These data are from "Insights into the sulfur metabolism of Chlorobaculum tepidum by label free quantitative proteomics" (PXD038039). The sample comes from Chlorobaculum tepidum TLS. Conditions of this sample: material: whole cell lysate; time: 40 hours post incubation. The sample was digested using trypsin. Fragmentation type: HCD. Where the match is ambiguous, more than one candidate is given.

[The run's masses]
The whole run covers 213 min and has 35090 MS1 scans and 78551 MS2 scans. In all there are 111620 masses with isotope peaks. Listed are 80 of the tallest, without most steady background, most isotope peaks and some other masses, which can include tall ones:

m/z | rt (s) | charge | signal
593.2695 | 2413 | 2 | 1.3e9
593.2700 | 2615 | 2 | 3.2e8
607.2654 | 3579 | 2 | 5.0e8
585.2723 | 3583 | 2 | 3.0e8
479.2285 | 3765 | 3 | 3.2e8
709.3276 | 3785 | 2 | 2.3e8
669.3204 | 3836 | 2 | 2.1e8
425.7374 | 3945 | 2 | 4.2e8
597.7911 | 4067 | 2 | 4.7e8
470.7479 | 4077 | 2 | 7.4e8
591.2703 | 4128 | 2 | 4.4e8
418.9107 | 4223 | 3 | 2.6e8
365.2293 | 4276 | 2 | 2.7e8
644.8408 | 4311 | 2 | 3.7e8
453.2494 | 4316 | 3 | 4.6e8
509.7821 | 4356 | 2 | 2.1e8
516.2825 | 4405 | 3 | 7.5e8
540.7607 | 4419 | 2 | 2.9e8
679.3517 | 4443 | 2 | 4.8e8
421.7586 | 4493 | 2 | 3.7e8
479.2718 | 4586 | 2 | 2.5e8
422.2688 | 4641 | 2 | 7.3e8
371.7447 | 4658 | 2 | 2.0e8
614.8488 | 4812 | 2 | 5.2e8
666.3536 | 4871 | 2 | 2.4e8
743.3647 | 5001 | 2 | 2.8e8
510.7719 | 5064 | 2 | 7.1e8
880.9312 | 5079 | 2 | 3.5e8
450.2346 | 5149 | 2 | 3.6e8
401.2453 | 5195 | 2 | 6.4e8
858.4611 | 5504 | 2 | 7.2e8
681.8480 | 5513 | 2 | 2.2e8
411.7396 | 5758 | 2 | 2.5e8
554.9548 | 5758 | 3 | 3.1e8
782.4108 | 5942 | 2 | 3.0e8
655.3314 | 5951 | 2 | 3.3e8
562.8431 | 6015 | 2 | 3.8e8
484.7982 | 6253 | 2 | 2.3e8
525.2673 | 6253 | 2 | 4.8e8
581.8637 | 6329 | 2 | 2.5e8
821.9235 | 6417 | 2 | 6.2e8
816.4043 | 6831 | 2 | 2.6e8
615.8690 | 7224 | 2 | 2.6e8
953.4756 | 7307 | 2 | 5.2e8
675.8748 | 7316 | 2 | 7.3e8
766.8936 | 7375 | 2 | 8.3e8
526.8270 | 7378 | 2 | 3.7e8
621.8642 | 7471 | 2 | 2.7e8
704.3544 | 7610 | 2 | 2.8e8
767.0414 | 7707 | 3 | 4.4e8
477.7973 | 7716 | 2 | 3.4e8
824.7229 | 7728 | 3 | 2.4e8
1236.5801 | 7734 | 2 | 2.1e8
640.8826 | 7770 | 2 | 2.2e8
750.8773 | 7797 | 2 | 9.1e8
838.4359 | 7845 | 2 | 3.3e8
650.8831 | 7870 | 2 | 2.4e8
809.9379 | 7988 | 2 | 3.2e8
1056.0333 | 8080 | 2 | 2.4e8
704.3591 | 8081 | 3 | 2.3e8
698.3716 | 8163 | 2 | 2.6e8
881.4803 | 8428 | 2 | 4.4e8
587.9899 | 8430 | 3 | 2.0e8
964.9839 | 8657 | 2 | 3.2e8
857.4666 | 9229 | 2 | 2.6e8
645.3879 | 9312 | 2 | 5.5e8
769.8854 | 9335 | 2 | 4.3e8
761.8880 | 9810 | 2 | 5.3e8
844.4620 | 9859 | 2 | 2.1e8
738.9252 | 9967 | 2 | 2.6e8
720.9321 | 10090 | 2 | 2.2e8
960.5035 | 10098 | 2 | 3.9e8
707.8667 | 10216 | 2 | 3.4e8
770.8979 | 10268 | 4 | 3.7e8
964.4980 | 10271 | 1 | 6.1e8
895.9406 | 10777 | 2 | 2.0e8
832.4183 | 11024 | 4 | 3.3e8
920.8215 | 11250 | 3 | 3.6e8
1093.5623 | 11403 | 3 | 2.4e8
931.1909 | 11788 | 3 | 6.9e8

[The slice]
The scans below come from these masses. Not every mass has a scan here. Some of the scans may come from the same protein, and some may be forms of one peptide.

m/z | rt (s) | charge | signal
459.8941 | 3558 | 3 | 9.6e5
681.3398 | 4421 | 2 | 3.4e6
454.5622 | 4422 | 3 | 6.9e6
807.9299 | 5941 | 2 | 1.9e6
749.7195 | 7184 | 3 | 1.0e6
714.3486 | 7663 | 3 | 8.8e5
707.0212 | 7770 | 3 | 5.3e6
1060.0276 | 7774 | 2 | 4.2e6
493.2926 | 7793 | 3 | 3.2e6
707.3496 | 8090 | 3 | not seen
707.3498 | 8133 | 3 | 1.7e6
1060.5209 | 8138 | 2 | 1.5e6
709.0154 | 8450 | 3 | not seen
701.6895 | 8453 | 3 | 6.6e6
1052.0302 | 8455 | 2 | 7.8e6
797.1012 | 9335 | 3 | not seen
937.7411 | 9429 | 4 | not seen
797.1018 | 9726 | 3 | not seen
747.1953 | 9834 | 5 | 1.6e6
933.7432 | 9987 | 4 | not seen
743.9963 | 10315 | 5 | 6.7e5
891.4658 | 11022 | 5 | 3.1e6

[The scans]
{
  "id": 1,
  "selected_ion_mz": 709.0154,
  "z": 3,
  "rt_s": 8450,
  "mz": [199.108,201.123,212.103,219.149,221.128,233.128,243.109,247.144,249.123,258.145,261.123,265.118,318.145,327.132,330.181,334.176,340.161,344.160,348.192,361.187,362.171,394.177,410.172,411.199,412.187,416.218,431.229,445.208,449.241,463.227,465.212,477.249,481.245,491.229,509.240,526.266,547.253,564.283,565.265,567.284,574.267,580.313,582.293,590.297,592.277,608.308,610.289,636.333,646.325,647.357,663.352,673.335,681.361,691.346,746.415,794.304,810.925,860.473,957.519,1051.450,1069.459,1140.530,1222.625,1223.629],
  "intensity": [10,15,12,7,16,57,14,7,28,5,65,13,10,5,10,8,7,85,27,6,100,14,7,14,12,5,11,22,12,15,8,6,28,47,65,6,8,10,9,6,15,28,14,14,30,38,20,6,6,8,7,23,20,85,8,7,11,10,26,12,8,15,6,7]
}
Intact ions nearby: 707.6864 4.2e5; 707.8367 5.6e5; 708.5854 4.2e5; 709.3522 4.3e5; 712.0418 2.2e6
Peak labels: nothing assigned
First choice: unidentified

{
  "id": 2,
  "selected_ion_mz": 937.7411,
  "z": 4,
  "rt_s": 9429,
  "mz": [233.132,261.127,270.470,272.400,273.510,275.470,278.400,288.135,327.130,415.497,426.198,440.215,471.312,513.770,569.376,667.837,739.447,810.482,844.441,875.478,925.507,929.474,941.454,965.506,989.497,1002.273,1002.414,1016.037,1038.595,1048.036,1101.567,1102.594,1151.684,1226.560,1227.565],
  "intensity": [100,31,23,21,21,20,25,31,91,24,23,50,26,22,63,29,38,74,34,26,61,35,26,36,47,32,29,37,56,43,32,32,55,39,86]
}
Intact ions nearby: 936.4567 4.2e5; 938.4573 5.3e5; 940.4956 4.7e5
Peak labels: 569.376 -> y5; 989.497 -> y9; 1102.594 -> y10 +I; 929.474 -> b17(2+); 739.447 -> y7-64; 810.482 -> y8-64; 925.507 -> y9-64; 1038.595 -> y10-64; 1151.684 -> y11-64; 1101.567 -> y20-17(2+); 965.506 -> b9-64
First choice: TRPELAM[Oxidation]VDSDKGITNLHVPNDIIIDASM[Oxidation]PVVVR
Certainty: 0.60
Other candidates: none of these [0.40]
From: Isocitrate dehydrogenase [NADP] (icd, Q8KFH5), if the peptide is right

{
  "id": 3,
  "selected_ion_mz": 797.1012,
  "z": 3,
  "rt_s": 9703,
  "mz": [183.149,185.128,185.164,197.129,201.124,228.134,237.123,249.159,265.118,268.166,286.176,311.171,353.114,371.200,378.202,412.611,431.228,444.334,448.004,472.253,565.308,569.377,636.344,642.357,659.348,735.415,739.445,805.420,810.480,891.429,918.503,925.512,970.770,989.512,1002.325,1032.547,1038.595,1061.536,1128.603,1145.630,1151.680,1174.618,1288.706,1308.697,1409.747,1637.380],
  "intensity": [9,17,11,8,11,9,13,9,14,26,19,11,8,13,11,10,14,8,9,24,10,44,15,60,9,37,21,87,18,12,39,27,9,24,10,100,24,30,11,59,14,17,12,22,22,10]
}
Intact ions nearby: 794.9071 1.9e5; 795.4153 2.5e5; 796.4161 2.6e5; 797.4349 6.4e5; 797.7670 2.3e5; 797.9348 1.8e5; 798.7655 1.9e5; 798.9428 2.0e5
Peak labels: 569.377 -> y5; 989.512 -> y9; 636.344 -> b6; 735.415 -> b7 +V; 1061.536 -> b10 +PND; 1174.618 -> b11 +I; 739.445 -> y7-64; 810.480 -> y8-64; 925.512 -> y9-64; 1038.595 -> y10-64; 1151.680 -> y11-64
First choice: GITNLHVPNDIIIDASM[Oxidation]PVVVR
Certainty: 0.90
From: Isocitrate dehydrogenase [NADP] (icd, Q8KFH5)

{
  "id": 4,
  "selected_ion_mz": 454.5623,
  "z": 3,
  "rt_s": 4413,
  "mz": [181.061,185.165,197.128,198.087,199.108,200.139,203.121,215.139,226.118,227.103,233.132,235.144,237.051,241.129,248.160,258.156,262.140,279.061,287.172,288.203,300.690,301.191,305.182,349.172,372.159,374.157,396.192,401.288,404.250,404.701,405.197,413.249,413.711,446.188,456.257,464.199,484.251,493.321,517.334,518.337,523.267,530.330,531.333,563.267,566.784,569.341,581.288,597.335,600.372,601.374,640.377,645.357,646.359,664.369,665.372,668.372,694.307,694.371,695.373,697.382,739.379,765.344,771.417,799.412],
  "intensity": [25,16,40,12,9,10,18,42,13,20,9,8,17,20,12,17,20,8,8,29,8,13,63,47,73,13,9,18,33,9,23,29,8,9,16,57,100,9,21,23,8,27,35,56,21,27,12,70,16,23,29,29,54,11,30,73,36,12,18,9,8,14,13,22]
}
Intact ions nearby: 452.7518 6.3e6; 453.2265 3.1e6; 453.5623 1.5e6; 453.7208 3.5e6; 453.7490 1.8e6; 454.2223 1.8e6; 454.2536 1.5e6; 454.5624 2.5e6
Peak labels: 262.140 -> y2 +DK; 349.172 -> y3 +S; 464.199 -> y4 +D; 563.267 -> y5 +V; 694.307 -> y6 +M; 765.344 -> y7 +A; 258.156 -> b2 +TR; 484.251 -> b4 +PE; 597.335 -> b5 +L; 668.372 -> b6 +A; 799.412 -> b7 +M; 446.188 -> y4-18; 241.129 -> b2-17; 456.257 -> a4; 569.341 -> a5; 640.377 -> a6; 771.417 -> a7
First choice: TRPELAMVDSDK
Certainty: 0.99
From: Isocitrate dehydrogenase [NADP] (icd, Q8KFH5)
Likely also present: EIM[Oxidation]LVGTK, 2+, precursor 453.75. Ions: 248.160 -> y2; 305.182 -> y3; 404.250 -> y4; 517.334 -> y5; 664.369 -> y6

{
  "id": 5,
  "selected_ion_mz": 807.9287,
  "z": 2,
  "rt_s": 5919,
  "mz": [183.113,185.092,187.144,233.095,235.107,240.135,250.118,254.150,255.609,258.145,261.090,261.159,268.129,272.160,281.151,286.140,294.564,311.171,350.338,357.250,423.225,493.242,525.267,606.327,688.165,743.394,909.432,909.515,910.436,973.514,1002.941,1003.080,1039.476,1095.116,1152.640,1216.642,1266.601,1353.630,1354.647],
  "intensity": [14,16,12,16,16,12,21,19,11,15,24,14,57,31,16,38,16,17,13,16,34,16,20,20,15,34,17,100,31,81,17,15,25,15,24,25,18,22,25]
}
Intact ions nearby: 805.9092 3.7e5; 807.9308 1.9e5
Peak labels: 493.242 -> y4; 606.327 -> y5 +L; 973.514 -> y9; 1216.642 -> y12 +GSV; 185.092 -> b2 +PS; 286.140 -> b3 +T; 909.515 -> y9-64; 1152.640 -> y12-64; 268.129 -> b3-18; 525.267 -> b6-18; 258.145 -> a3; 254.150 -> TIG-18 internal; 272.160 -> TIG internal; 311.171 -> VPN internal
First choice: PSTIGSVPNVGLM[Oxidation]AQK
Certainty: 0.90
From: Isocitrate dehydrogenase [NADP] (icd, Q8KFH5)

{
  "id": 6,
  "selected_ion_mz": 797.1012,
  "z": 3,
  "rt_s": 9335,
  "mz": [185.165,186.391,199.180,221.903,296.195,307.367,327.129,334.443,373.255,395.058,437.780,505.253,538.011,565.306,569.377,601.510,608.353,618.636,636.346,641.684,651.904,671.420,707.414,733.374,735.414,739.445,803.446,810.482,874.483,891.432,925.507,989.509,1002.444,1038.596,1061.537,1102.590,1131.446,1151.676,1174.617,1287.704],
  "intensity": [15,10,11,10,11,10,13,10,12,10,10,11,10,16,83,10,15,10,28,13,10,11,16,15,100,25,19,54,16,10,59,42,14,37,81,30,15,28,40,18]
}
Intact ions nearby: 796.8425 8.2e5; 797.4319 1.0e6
Same precursor as scan 3, but 6 min earlier. Recurring here: that scan's b6, b7, b10, b11, y5 and y9.
Peak labels: 373.255 -> y3 +VVR; 569.377 -> y5 +PV; 803.446 -> y7 +SM[Oxidation]; 874.483 -> y8 +A; 989.509 -> y9 +D; 1102.590 -> y10 +I; 636.346 -> b6; 735.414 -> b7 +V; 1061.537 -> b10 +PND; 1174.617 -> b11 +I; 1287.704 -> b12 +I; 739.445 -> y7-64; 810.482 -> y8-64; 925.507 -> y9-64; 1038.596 -> y10-64; 1151.676 -> y11-64; 608.353 -> a6; 296.195 -> PVV internal; 327.129 -> PND internal
First choice: GITNLHVPNDIIIDASM[Oxidation]PVVVR
Certainty: 0.90
From: Isocitrate dehydrogenase [NADP] (icd, Q8KFH5)

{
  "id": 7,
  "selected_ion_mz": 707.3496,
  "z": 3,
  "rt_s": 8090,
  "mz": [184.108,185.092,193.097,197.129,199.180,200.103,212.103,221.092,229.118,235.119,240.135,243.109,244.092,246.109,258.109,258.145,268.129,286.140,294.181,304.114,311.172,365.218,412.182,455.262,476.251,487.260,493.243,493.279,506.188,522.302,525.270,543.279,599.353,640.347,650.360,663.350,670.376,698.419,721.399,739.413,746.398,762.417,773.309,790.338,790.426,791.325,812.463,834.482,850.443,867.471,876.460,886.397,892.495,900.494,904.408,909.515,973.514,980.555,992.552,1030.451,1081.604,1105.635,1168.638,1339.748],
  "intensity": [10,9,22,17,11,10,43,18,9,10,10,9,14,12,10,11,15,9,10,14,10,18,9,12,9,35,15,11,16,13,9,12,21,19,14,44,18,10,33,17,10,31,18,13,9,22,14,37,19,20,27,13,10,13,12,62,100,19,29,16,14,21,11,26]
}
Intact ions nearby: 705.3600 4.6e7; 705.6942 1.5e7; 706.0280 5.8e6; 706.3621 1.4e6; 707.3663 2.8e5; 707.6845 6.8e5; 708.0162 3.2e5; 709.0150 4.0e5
Relative to scan 5, the neutral mass is about 505.18 Da heavier. Recurring here: that scan's y4 and y9. Moved by the same mass: that scan's b3 to 791.325 (b8 here).
Peak labels: 493.243 -> y4; 663.350 -> y6 +GL; 762.417 -> y7 +V; 876.460 -> y8 +N; 973.514 -> y9 +P; 487.260 -> y9(2+); 244.092 -> b3 +N[Deamidated]GA; 506.188 -> b5 +FD; 791.325 -> b8 +PST; 904.408 -> b9 +I; 258.145 -> y2-17; 599.353 -> y6-64; 698.419 -> y7-64; 812.463 -> y8-64; 909.515 -> y9-64; 455.262 -> y9-64(2+); 773.309 -> b8-18; 886.397 -> b9-18; 1030.451 -> b11-18; 268.129 -> PST-18 internal; 286.140 -> PST internal; 311.172 -> VPN internal; 543.279 -> PSTIGS internal
First choice: N[Deamidated]GAFDPSTIGSVPNVGLM[Oxidation]AQK
Certainty: 0.90
From: Isocitrate dehydrogenase [NADP] (icd, Q8KFH5)

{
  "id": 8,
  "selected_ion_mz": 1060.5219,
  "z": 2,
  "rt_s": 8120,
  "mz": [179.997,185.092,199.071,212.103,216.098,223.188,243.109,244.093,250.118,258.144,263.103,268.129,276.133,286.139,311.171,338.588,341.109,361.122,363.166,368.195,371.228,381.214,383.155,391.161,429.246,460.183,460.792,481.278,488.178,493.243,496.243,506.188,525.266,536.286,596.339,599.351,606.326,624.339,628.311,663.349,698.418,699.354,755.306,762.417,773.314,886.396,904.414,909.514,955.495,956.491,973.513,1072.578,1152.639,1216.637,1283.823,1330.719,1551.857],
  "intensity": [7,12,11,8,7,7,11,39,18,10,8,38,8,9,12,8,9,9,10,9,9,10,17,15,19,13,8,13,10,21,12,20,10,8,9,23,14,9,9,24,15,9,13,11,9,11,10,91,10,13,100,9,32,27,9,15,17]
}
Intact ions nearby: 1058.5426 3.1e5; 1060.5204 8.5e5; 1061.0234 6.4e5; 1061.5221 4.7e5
Same neutral mass as scan 7, in a different charge state. The peaks in common include that scan's b3, b5, y4, y6, y7 and y9.
Peak labels: 493.243 -> y4; 606.326 -> y5 +L; 663.349 -> y6 +G; 762.417 -> y7 +V; 973.513 -> y9 +PN; 1072.578 -> y10 +V; 1216.637 -> y12 +GS; 244.093 -> b3 +N[Deamidated]GA; 391.161 -> b4 +F; 506.188 -> b5 +D; 258.144 -> y2-17; 429.246 -> y4-64; 599.351 -> y6-64; 698.418 -> y7-64; 909.514 -> y9-64; 956.491 -> y9-17; 1152.639 -> y12-64; 488.178 -> b5-18; 773.314 -> b8-18; 886.396 -> b9-18; 216.098 -> a3; 363.166 -> a4; 268.129 -> PST-18 internal; 276.133 -> GAF internal; 286.139 -> PST internal; 311.171 -> VPN internal; 368.195 -> PNVG internal; 481.278 -> PNVGL internal; 628.311 -> PNVGLM[Oxidation] internal
First choice: N[Deamidated]GAFDPSTIGSVPNVGLM[Oxidation]AQK
Certainty: 0.98
From: Isocitrate dehydrogenase [NADP] (icd, Q8KFH5)

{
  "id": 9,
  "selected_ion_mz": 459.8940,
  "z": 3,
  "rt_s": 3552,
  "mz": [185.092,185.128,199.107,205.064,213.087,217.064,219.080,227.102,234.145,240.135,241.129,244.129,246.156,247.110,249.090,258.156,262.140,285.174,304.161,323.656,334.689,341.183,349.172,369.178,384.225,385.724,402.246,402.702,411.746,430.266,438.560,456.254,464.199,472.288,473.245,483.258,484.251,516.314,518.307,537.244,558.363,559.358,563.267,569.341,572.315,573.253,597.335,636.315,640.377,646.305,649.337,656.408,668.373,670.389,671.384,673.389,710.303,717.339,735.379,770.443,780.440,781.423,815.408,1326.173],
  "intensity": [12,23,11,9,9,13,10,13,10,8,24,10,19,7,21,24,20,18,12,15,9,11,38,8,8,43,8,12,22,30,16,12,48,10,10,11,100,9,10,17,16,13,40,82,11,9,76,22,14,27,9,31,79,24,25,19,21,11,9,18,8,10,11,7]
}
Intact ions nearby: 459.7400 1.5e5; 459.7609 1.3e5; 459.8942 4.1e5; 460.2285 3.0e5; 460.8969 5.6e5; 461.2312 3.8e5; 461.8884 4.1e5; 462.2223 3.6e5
Against scan 4, the neutral mass is about 16.00 Da heavier. The peaks in common include scan 4's b2, b4, b5, b6, y2, y3, y4 and y5. Moved by the same mass: scan 4's b7 to 815.408, y6 to 710.303.
Peak labels: 262.140 -> y2 +DK; 349.172 -> y3 +S; 464.199 -> y4 +D; 563.267 -> y5 +V; 710.303 -> y6 +M[Oxidation]; 258.156 -> b2 +TR; 484.251 -> b4 +PE; 597.335 -> b5 +L; 668.373 -> b6 +A; 334.689 -> b6(2+); 815.408 -> b7 +M[Oxidation]; 244.129 -> y2-18; 646.305 -> y6-64; 717.339 -> y7-64; 241.129 -> b2-17; 456.254 -> a4; 569.341 -> a5; 640.377 -> a6; 438.560 -> precursor-64(3+)
First choice: TRPELAM[Oxidation]VDSDK
Certainty: 0.99
From: Isocitrate dehydrogenase [NADP] (icd, Q8KFH5)

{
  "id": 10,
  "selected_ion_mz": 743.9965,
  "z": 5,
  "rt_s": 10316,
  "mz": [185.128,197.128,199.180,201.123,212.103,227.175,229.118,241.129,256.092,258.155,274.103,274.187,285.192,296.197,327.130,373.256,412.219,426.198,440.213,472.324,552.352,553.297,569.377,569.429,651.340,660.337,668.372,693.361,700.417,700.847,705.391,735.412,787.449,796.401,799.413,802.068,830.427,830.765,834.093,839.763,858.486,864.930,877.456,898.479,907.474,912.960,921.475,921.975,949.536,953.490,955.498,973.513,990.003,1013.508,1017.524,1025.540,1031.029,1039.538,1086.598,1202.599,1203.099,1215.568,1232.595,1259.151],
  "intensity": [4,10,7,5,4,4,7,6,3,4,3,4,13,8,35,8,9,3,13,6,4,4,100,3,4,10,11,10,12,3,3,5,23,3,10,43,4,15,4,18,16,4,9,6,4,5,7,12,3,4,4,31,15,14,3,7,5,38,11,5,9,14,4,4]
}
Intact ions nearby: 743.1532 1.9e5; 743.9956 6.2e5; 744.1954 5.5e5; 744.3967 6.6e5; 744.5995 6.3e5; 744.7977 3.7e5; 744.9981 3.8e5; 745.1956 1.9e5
Relative to scan 4, the neutral mass is about 2354.28 Da heavier. Shared peaks include that scan's b2, b6 and b7.
Peak labels: 274.187 -> y2 +VR; 373.256 -> y3 +V; 472.324 -> y4 +V; 569.377 -> y5 +P; 285.192 -> y5(2+); 700.417 -> y6 +M; 787.449 -> y7 +S; 858.486 -> y8 +A; 973.513 -> y9 +D; 1086.598 -> y10 +I; 258.155 -> b2 +TR; 668.372 -> b6; 799.413 -> b7 +M; 898.479 -> b8 +V; 1013.508 -> b9 +D; 1215.568 -> b11 +SD; 700.847 -> b13(2+) +KG; 864.930 -> b16(2+) +ITN; 921.475 -> b17(2+) +L; 990.003 -> b18(2+) +H; 660.337 -> b18(3+); 1039.538 -> b19(2+) +V; 693.361 -> b19(3+); 1202.599 -> b22(2+) +PND; 802.068 -> b22(3+); 1259.151 -> b23(2+) +I; 839.763 -> b23(3+); 877.456 -> b24(3+) +I; 953.490 -> b26(3+) +ID; 552.352 -> y5-17; 955.498 -> y9-18; 705.391 -> y13-18(2+); 241.129 -> b2-17; 651.340 -> b6-17; 912.960 -> b17-17(2+); 1031.029 -> b19-17(2+); 185.128 -> LA internal; 197.128 -> VP internal; 199.180 -> II-28 internal; 201.123 -> DI-28 internal; 212.103 -> PN internal; 227.175 -> II internal; 229.118 -> DI internal; 256.092 -> DAS-18 internal; 274.103 -> DAS internal; 296.197 -> PVV internal; 327.130 -> PND internal; 426.198 -> VPND internal; 440.213 -> PNDI internal; 553.297 -> PNDII internal; 921.975 -> b17(2+) 13C; 1203.099 -> b22(2+) 13C
First choice: TRPELAMVDSDKGITNLHVPNDIIIDASMPVVVR
Certainty: 0.99
From: Isocitrate dehydrogenase [NADP] (icd, Q8KFH5)

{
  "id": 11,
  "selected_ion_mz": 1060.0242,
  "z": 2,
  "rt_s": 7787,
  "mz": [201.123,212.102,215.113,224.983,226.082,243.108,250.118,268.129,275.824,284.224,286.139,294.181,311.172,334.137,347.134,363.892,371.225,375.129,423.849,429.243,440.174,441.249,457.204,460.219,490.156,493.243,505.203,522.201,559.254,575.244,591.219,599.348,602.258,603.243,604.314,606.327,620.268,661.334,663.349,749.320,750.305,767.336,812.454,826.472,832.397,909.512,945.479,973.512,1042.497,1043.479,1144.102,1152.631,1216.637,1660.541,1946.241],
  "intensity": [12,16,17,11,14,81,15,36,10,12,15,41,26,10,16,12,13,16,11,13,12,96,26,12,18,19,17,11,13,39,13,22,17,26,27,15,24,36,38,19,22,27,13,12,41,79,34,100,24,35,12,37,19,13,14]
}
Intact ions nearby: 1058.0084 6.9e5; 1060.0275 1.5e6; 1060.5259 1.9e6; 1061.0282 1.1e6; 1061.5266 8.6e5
Against scan 7, the neutral mass is about 0.99 Da lighter. Recurring here: scan 7's y4, y6 and y9. Shifted by that mass: that scan's b5 to 505.203.
Peak labels: 493.243 -> y4; 606.327 -> y5 +L; 663.349 -> y6 +G; 973.512 -> y9 +PNV; 1216.637 -> y12 +GSV; 243.108 -> b3 +NGA; 505.203 -> b5 +FD; 602.258 -> b6 +P; 429.243 -> y4-64; 599.348 -> y6-64; 909.512 -> y9-64; 1152.631 -> y12-64; 226.082 -> b3-17; 215.113 -> a3; 268.129 -> PST-18 internal; 286.139 -> PST internal; 311.172 -> VPN internal; 334.137 -> AFD internal; 460.219 -> LM[Oxidation]AQ internal
First choice: NGAFDPSTIGSVPNVGLM[Oxidation]AQK
Certainty: 0.90
From: Isocitrate dehydrogenase [NADP] (icd, Q8KFH5)

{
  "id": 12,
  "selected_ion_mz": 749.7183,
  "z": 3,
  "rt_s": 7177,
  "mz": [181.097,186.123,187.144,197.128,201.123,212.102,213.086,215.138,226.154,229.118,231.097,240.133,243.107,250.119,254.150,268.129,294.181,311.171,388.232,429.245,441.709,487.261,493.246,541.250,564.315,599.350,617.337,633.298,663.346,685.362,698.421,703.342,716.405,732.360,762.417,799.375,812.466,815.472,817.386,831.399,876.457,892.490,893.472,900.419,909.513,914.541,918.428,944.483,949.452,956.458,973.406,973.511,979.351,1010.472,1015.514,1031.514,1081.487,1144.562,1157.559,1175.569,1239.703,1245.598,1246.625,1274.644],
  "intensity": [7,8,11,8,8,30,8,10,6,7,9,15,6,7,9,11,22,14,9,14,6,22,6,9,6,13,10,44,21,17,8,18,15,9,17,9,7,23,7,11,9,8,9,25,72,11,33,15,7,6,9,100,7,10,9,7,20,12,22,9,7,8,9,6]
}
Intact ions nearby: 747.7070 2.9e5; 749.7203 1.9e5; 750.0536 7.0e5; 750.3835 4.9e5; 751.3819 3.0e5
Relative to scan 11, the neutral mass is about 128.10 Da heavier. The peaks in common include scan 11's y4, y6 and y9. Shifted by that mass: that scan's b5 to 633.298 (b6 here).
Peak labels: 493.246 -> y4; 663.346 -> y6 +GL; 762.417 -> y7 +V; 876.457 -> y8 +N; 973.511 -> y9 +P; 487.261 -> y9(2+); 633.298 -> b6; 817.386 -> b8 +PS; 918.428 -> b9 +T; 1031.514 -> b10 +I; 1175.569 -> b12 +GS; 1274.644 -> b13 +V; 429.245 -> y4-64; 599.350 -> y6-64; 698.421 -> y7-64; 812.466 -> y8-64; 909.513 -> y9-64; 799.375 -> b8-18; 900.419 -> b9-18; 1157.559 -> b12-18; 243.107 -> NGA internal; 311.171 -> VPN internal
First choice: KNGAFDPSTIGSVPNVGLM[Oxidation]AQK
Certainty: 0.90
From: Isocitrate dehydrogenase [NADP] (icd, Q8KFH5)
Likely also present: SATPDLVVVGNAISR, 2+, precursor 749.91. Ions: 617.337 -> y6; 716.405 -> y7; 815.472 -> y8; 914.541 -> y9; 1239.703 -> y12

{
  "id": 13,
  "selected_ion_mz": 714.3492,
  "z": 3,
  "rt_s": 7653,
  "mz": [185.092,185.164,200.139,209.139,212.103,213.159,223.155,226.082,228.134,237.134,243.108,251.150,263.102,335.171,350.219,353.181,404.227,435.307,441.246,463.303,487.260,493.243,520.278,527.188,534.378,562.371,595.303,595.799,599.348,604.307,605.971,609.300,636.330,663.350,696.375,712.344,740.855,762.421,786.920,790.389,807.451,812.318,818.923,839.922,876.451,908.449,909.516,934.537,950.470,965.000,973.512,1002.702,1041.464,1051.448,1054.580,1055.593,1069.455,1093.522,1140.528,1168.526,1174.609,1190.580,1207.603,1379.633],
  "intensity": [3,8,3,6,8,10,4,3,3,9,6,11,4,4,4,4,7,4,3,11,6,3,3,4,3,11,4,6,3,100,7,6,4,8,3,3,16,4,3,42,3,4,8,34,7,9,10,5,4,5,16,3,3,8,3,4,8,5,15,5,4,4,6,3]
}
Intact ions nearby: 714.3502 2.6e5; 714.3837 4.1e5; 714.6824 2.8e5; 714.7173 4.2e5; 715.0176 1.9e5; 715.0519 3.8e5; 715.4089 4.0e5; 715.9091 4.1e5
Peak labels: 493.243 -> y4; 663.350 -> y6 +GL; 762.421 -> y7 +V; 876.451 -> y8 +N; 973.512 -> y9 +P; 487.260 -> y9(2+); 243.108 -> b3 +NGA; 527.188 -> b5 +FD[Cation:Na]; 812.318 -> b8 +PST; 1069.455 -> b11 +IGS; 1168.526 -> b12 +V; 599.348 -> y6-64; 909.516 -> y9-64; 226.082 -> b3-17; 1051.448 -> b11-18; 1041.464 -> a11; 1140.528 -> a12
First choice: NGAFDPSTIGSVPNVGLM[Oxidation]AQK and a sodium ion in place of a proton (+21.982 Da), position not fixed by the fragments
Certainty: 0.40
Other candidates: none of these [0.60]
From: Isocitrate dehydrogenase [NADP] (icd, Q8KFH5), if the peptide is right

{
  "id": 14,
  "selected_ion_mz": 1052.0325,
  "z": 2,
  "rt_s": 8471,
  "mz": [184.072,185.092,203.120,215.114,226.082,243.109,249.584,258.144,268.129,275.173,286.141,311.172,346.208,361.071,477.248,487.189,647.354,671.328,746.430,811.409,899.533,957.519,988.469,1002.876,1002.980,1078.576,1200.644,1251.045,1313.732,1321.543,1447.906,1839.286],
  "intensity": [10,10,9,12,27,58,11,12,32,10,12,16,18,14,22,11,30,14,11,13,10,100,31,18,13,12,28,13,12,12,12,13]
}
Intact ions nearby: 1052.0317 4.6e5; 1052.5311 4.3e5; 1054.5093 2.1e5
Against scan 11, this peptide measures about 15.98 Da lighter. The peaks in common include that scan's b3. Shifted by that mass: scan 11's y4 to 477.248, y6 to 647.354, y9 to 957.519, y12 to 1200.644.
Peak labels: 275.173 -> y2 +QK; 346.208 -> y3 +A; 477.248 -> y4 +M; 647.354 -> y6 +GL; 746.430 -> y7 +V; 957.519 -> y9 +PN; 1200.644 -> y12 +GSV; 1313.732 -> y13 +I; 243.109 -> b3 +NGA; 258.144 -> y2-17; 226.082 -> b3-17; 487.189 -> b5-18; 215.114 -> a3; 185.092 -> PS internal; 268.129 -> PST-18 internal; 286.141 -> PST internal; 311.172 -> VPN internal
First choice: NGAFDPSTIGSVPNVGLMAQK
Certainty: 0.90
From: Isocitrate dehydrogenase [NADP] (icd, Q8KFH5)

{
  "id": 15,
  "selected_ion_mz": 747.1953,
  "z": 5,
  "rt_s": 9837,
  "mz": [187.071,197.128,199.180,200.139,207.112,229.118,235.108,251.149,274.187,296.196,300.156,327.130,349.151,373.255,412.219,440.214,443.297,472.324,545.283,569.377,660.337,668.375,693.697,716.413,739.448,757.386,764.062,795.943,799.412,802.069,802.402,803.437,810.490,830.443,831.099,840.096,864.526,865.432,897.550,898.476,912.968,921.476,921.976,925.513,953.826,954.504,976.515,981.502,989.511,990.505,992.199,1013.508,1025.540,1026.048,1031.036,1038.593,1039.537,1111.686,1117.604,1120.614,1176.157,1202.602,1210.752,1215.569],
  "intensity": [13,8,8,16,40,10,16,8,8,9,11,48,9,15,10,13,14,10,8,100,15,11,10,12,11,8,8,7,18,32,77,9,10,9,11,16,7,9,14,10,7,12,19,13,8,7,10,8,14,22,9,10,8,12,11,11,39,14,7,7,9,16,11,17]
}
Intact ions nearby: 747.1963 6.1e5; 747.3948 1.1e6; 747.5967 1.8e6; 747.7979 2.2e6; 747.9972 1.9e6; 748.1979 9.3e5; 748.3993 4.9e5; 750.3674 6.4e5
Relative to scan 10, the neutral mass is about 15.99 Da heavier. The peaks in common include that scan's b18(3+), b19(2+), b22(2+), b22(3+), y2, y3, y4 and y5. Shifted by that mass: that scan's y6 to 716.413, y7 to 803.437, y9 to 989.511.
Peak labels: 274.187 -> y2 +VR; 373.255 -> y3 +V; 472.324 -> y4 +V; 569.377 -> y5 +P; 716.413 -> y6 +M[Oxidation]; 803.437 -> y7 +S; 989.511 -> y9 +DA; 668.375 -> b6; 799.412 -> b7 +M; 898.476 -> b8 +V; 1013.508 -> b9 +D; 1215.569 -> b11 +SD; 757.386 -> b14(2+) +KGI; 921.476 -> b17(2+) +TNL; 660.337 -> b18(3+) +H; 1039.537 -> b19(2+) +V; 1202.602 -> b22(2+) +PND; 802.069 -> b22(3+); 739.448 -> y7-64; 925.513 -> y9-64; 1038.593 -> y10-64; 912.968 -> b17-17(2+); 296.196 -> PVV internal; 300.156 -> IDA internal; 327.130 -> PND internal; 440.214 -> PNDI internal; 802.402 -> b22(3+) 13C; 921.976 -> b17(2+) 13C
First choice: TRPELAMVDSDKGITNLHVPNDIIIDASM[Oxidation]PVVVR
Certainty: 0.99
From: Isocitrate dehydrogenase [NADP] (icd, Q8KFH5)

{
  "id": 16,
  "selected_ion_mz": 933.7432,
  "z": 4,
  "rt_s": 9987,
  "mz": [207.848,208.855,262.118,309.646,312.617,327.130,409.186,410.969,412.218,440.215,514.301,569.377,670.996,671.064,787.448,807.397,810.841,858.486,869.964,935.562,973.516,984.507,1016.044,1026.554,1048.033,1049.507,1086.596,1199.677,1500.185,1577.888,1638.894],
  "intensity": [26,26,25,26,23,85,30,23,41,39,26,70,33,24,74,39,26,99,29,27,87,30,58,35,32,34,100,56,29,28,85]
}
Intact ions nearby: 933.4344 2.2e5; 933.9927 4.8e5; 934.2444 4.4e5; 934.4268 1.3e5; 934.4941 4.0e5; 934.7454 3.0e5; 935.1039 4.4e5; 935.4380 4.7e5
Relative to scan 10, this peptide measures about 16.00 Da heavier. Recurring here: scan 10's y5, y7, y8, y9 and y10. Moved by the same mass, divided by the ion's charge: scan 10's b22(3+) to 807.397.
Peak labels: 569.377 -> y5; 787.448 -> y7 +SM; 858.486 -> y8 +A; 973.516 -> y9 +D; 1086.596 -> y10 +I; 1199.677 -> y11 +I; 1638.894 -> y15; 807.397 -> b22(3+); 327.130 -> PND internal; 440.215 -> PNDI internal
First choice: TRPELAM[Oxidation]VDSDKGITNLHVPNDIIIDASMPVVVR
Certainty: 0.60
Other candidates: none of these [0.40]
From: Isocitrate dehydrogenase [NADP] (icd, Q8KFH5), if the peptide is right

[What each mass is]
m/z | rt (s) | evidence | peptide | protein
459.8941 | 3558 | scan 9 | TRPELAM[Oxidation]VDSDK | icd
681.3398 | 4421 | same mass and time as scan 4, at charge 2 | TRPELAMVDSDK | icd
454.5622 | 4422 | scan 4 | TRPELAMVDSDK | icd
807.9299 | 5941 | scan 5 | PSTIGSVPNVGLM[Oxidation]AQK | icd
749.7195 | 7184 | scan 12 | KNGAFDPSTIGSVPNVGLM[Oxidation]AQK | icd
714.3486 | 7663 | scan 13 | NGAFDPSTIGSVPNVGLM[Oxidation]AQK, carrying a sodium ion in place of a proton (+21.982 Da) at an undetermined site (only a guess) | icd, if the peptide is right
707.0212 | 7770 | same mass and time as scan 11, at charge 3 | NGAFDPSTIGSVPNVGLM[Oxidation]AQK | icd
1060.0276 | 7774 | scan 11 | NGAFDPSTIGSVPNVGLM[Oxidation]AQK | icd
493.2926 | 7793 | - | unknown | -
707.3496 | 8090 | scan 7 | N[Deamidated]GAFDPSTIGSVPNVGLM[Oxidation]AQK | icd
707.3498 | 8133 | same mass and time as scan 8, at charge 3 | N[Deamidated]GAFDPSTIGSVPNVGLM[Oxidation]AQK | icd
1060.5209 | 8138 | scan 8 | N[Deamidated]GAFDPSTIGSVPNVGLM[Oxidation]AQK | icd
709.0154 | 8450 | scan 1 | unknown | -
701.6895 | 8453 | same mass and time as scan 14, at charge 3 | NGAFDPSTIGSVPNVGLMAQK | icd
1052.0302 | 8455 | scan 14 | NGAFDPSTIGSVPNVGLMAQK | icd
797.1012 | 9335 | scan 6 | GITNLHVPNDIIIDASM[Oxidation]PVVVR | icd
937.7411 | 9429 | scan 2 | TRPELAM[Oxidation]VDSDKGITNLHVPNDIIIDASM[Oxidation]PVVVR (uncertain) | icd, if the peptide is right
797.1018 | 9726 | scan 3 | GITNLHVPNDIIIDASM[Oxidation]PVVVR | icd
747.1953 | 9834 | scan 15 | TRPELAMVDSDKGITNLHVPNDIIIDASM[Oxidation]PVVVR | icd
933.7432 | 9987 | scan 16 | TRPELAM[Oxidation]VDSDKGITNLHVPNDIIIDASMPVVVR (uncertain) | icd, if the peptide is right
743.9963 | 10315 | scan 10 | TRPELAMVDSDKGITNLHVPNDIIIDASMPVVVR | icd
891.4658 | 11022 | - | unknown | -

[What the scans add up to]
- Scans 3, 4, 5, 6, 7, 8, 9, 10, 11, 12, 14 and 15: 6 peptides of Isocitrate dehydrogenase [NADP] (icd, Q8KFH5). These scans cover residues 326-359 and 396-417 of its 741 residues. Scans 2, 13 and 16 may belong here too.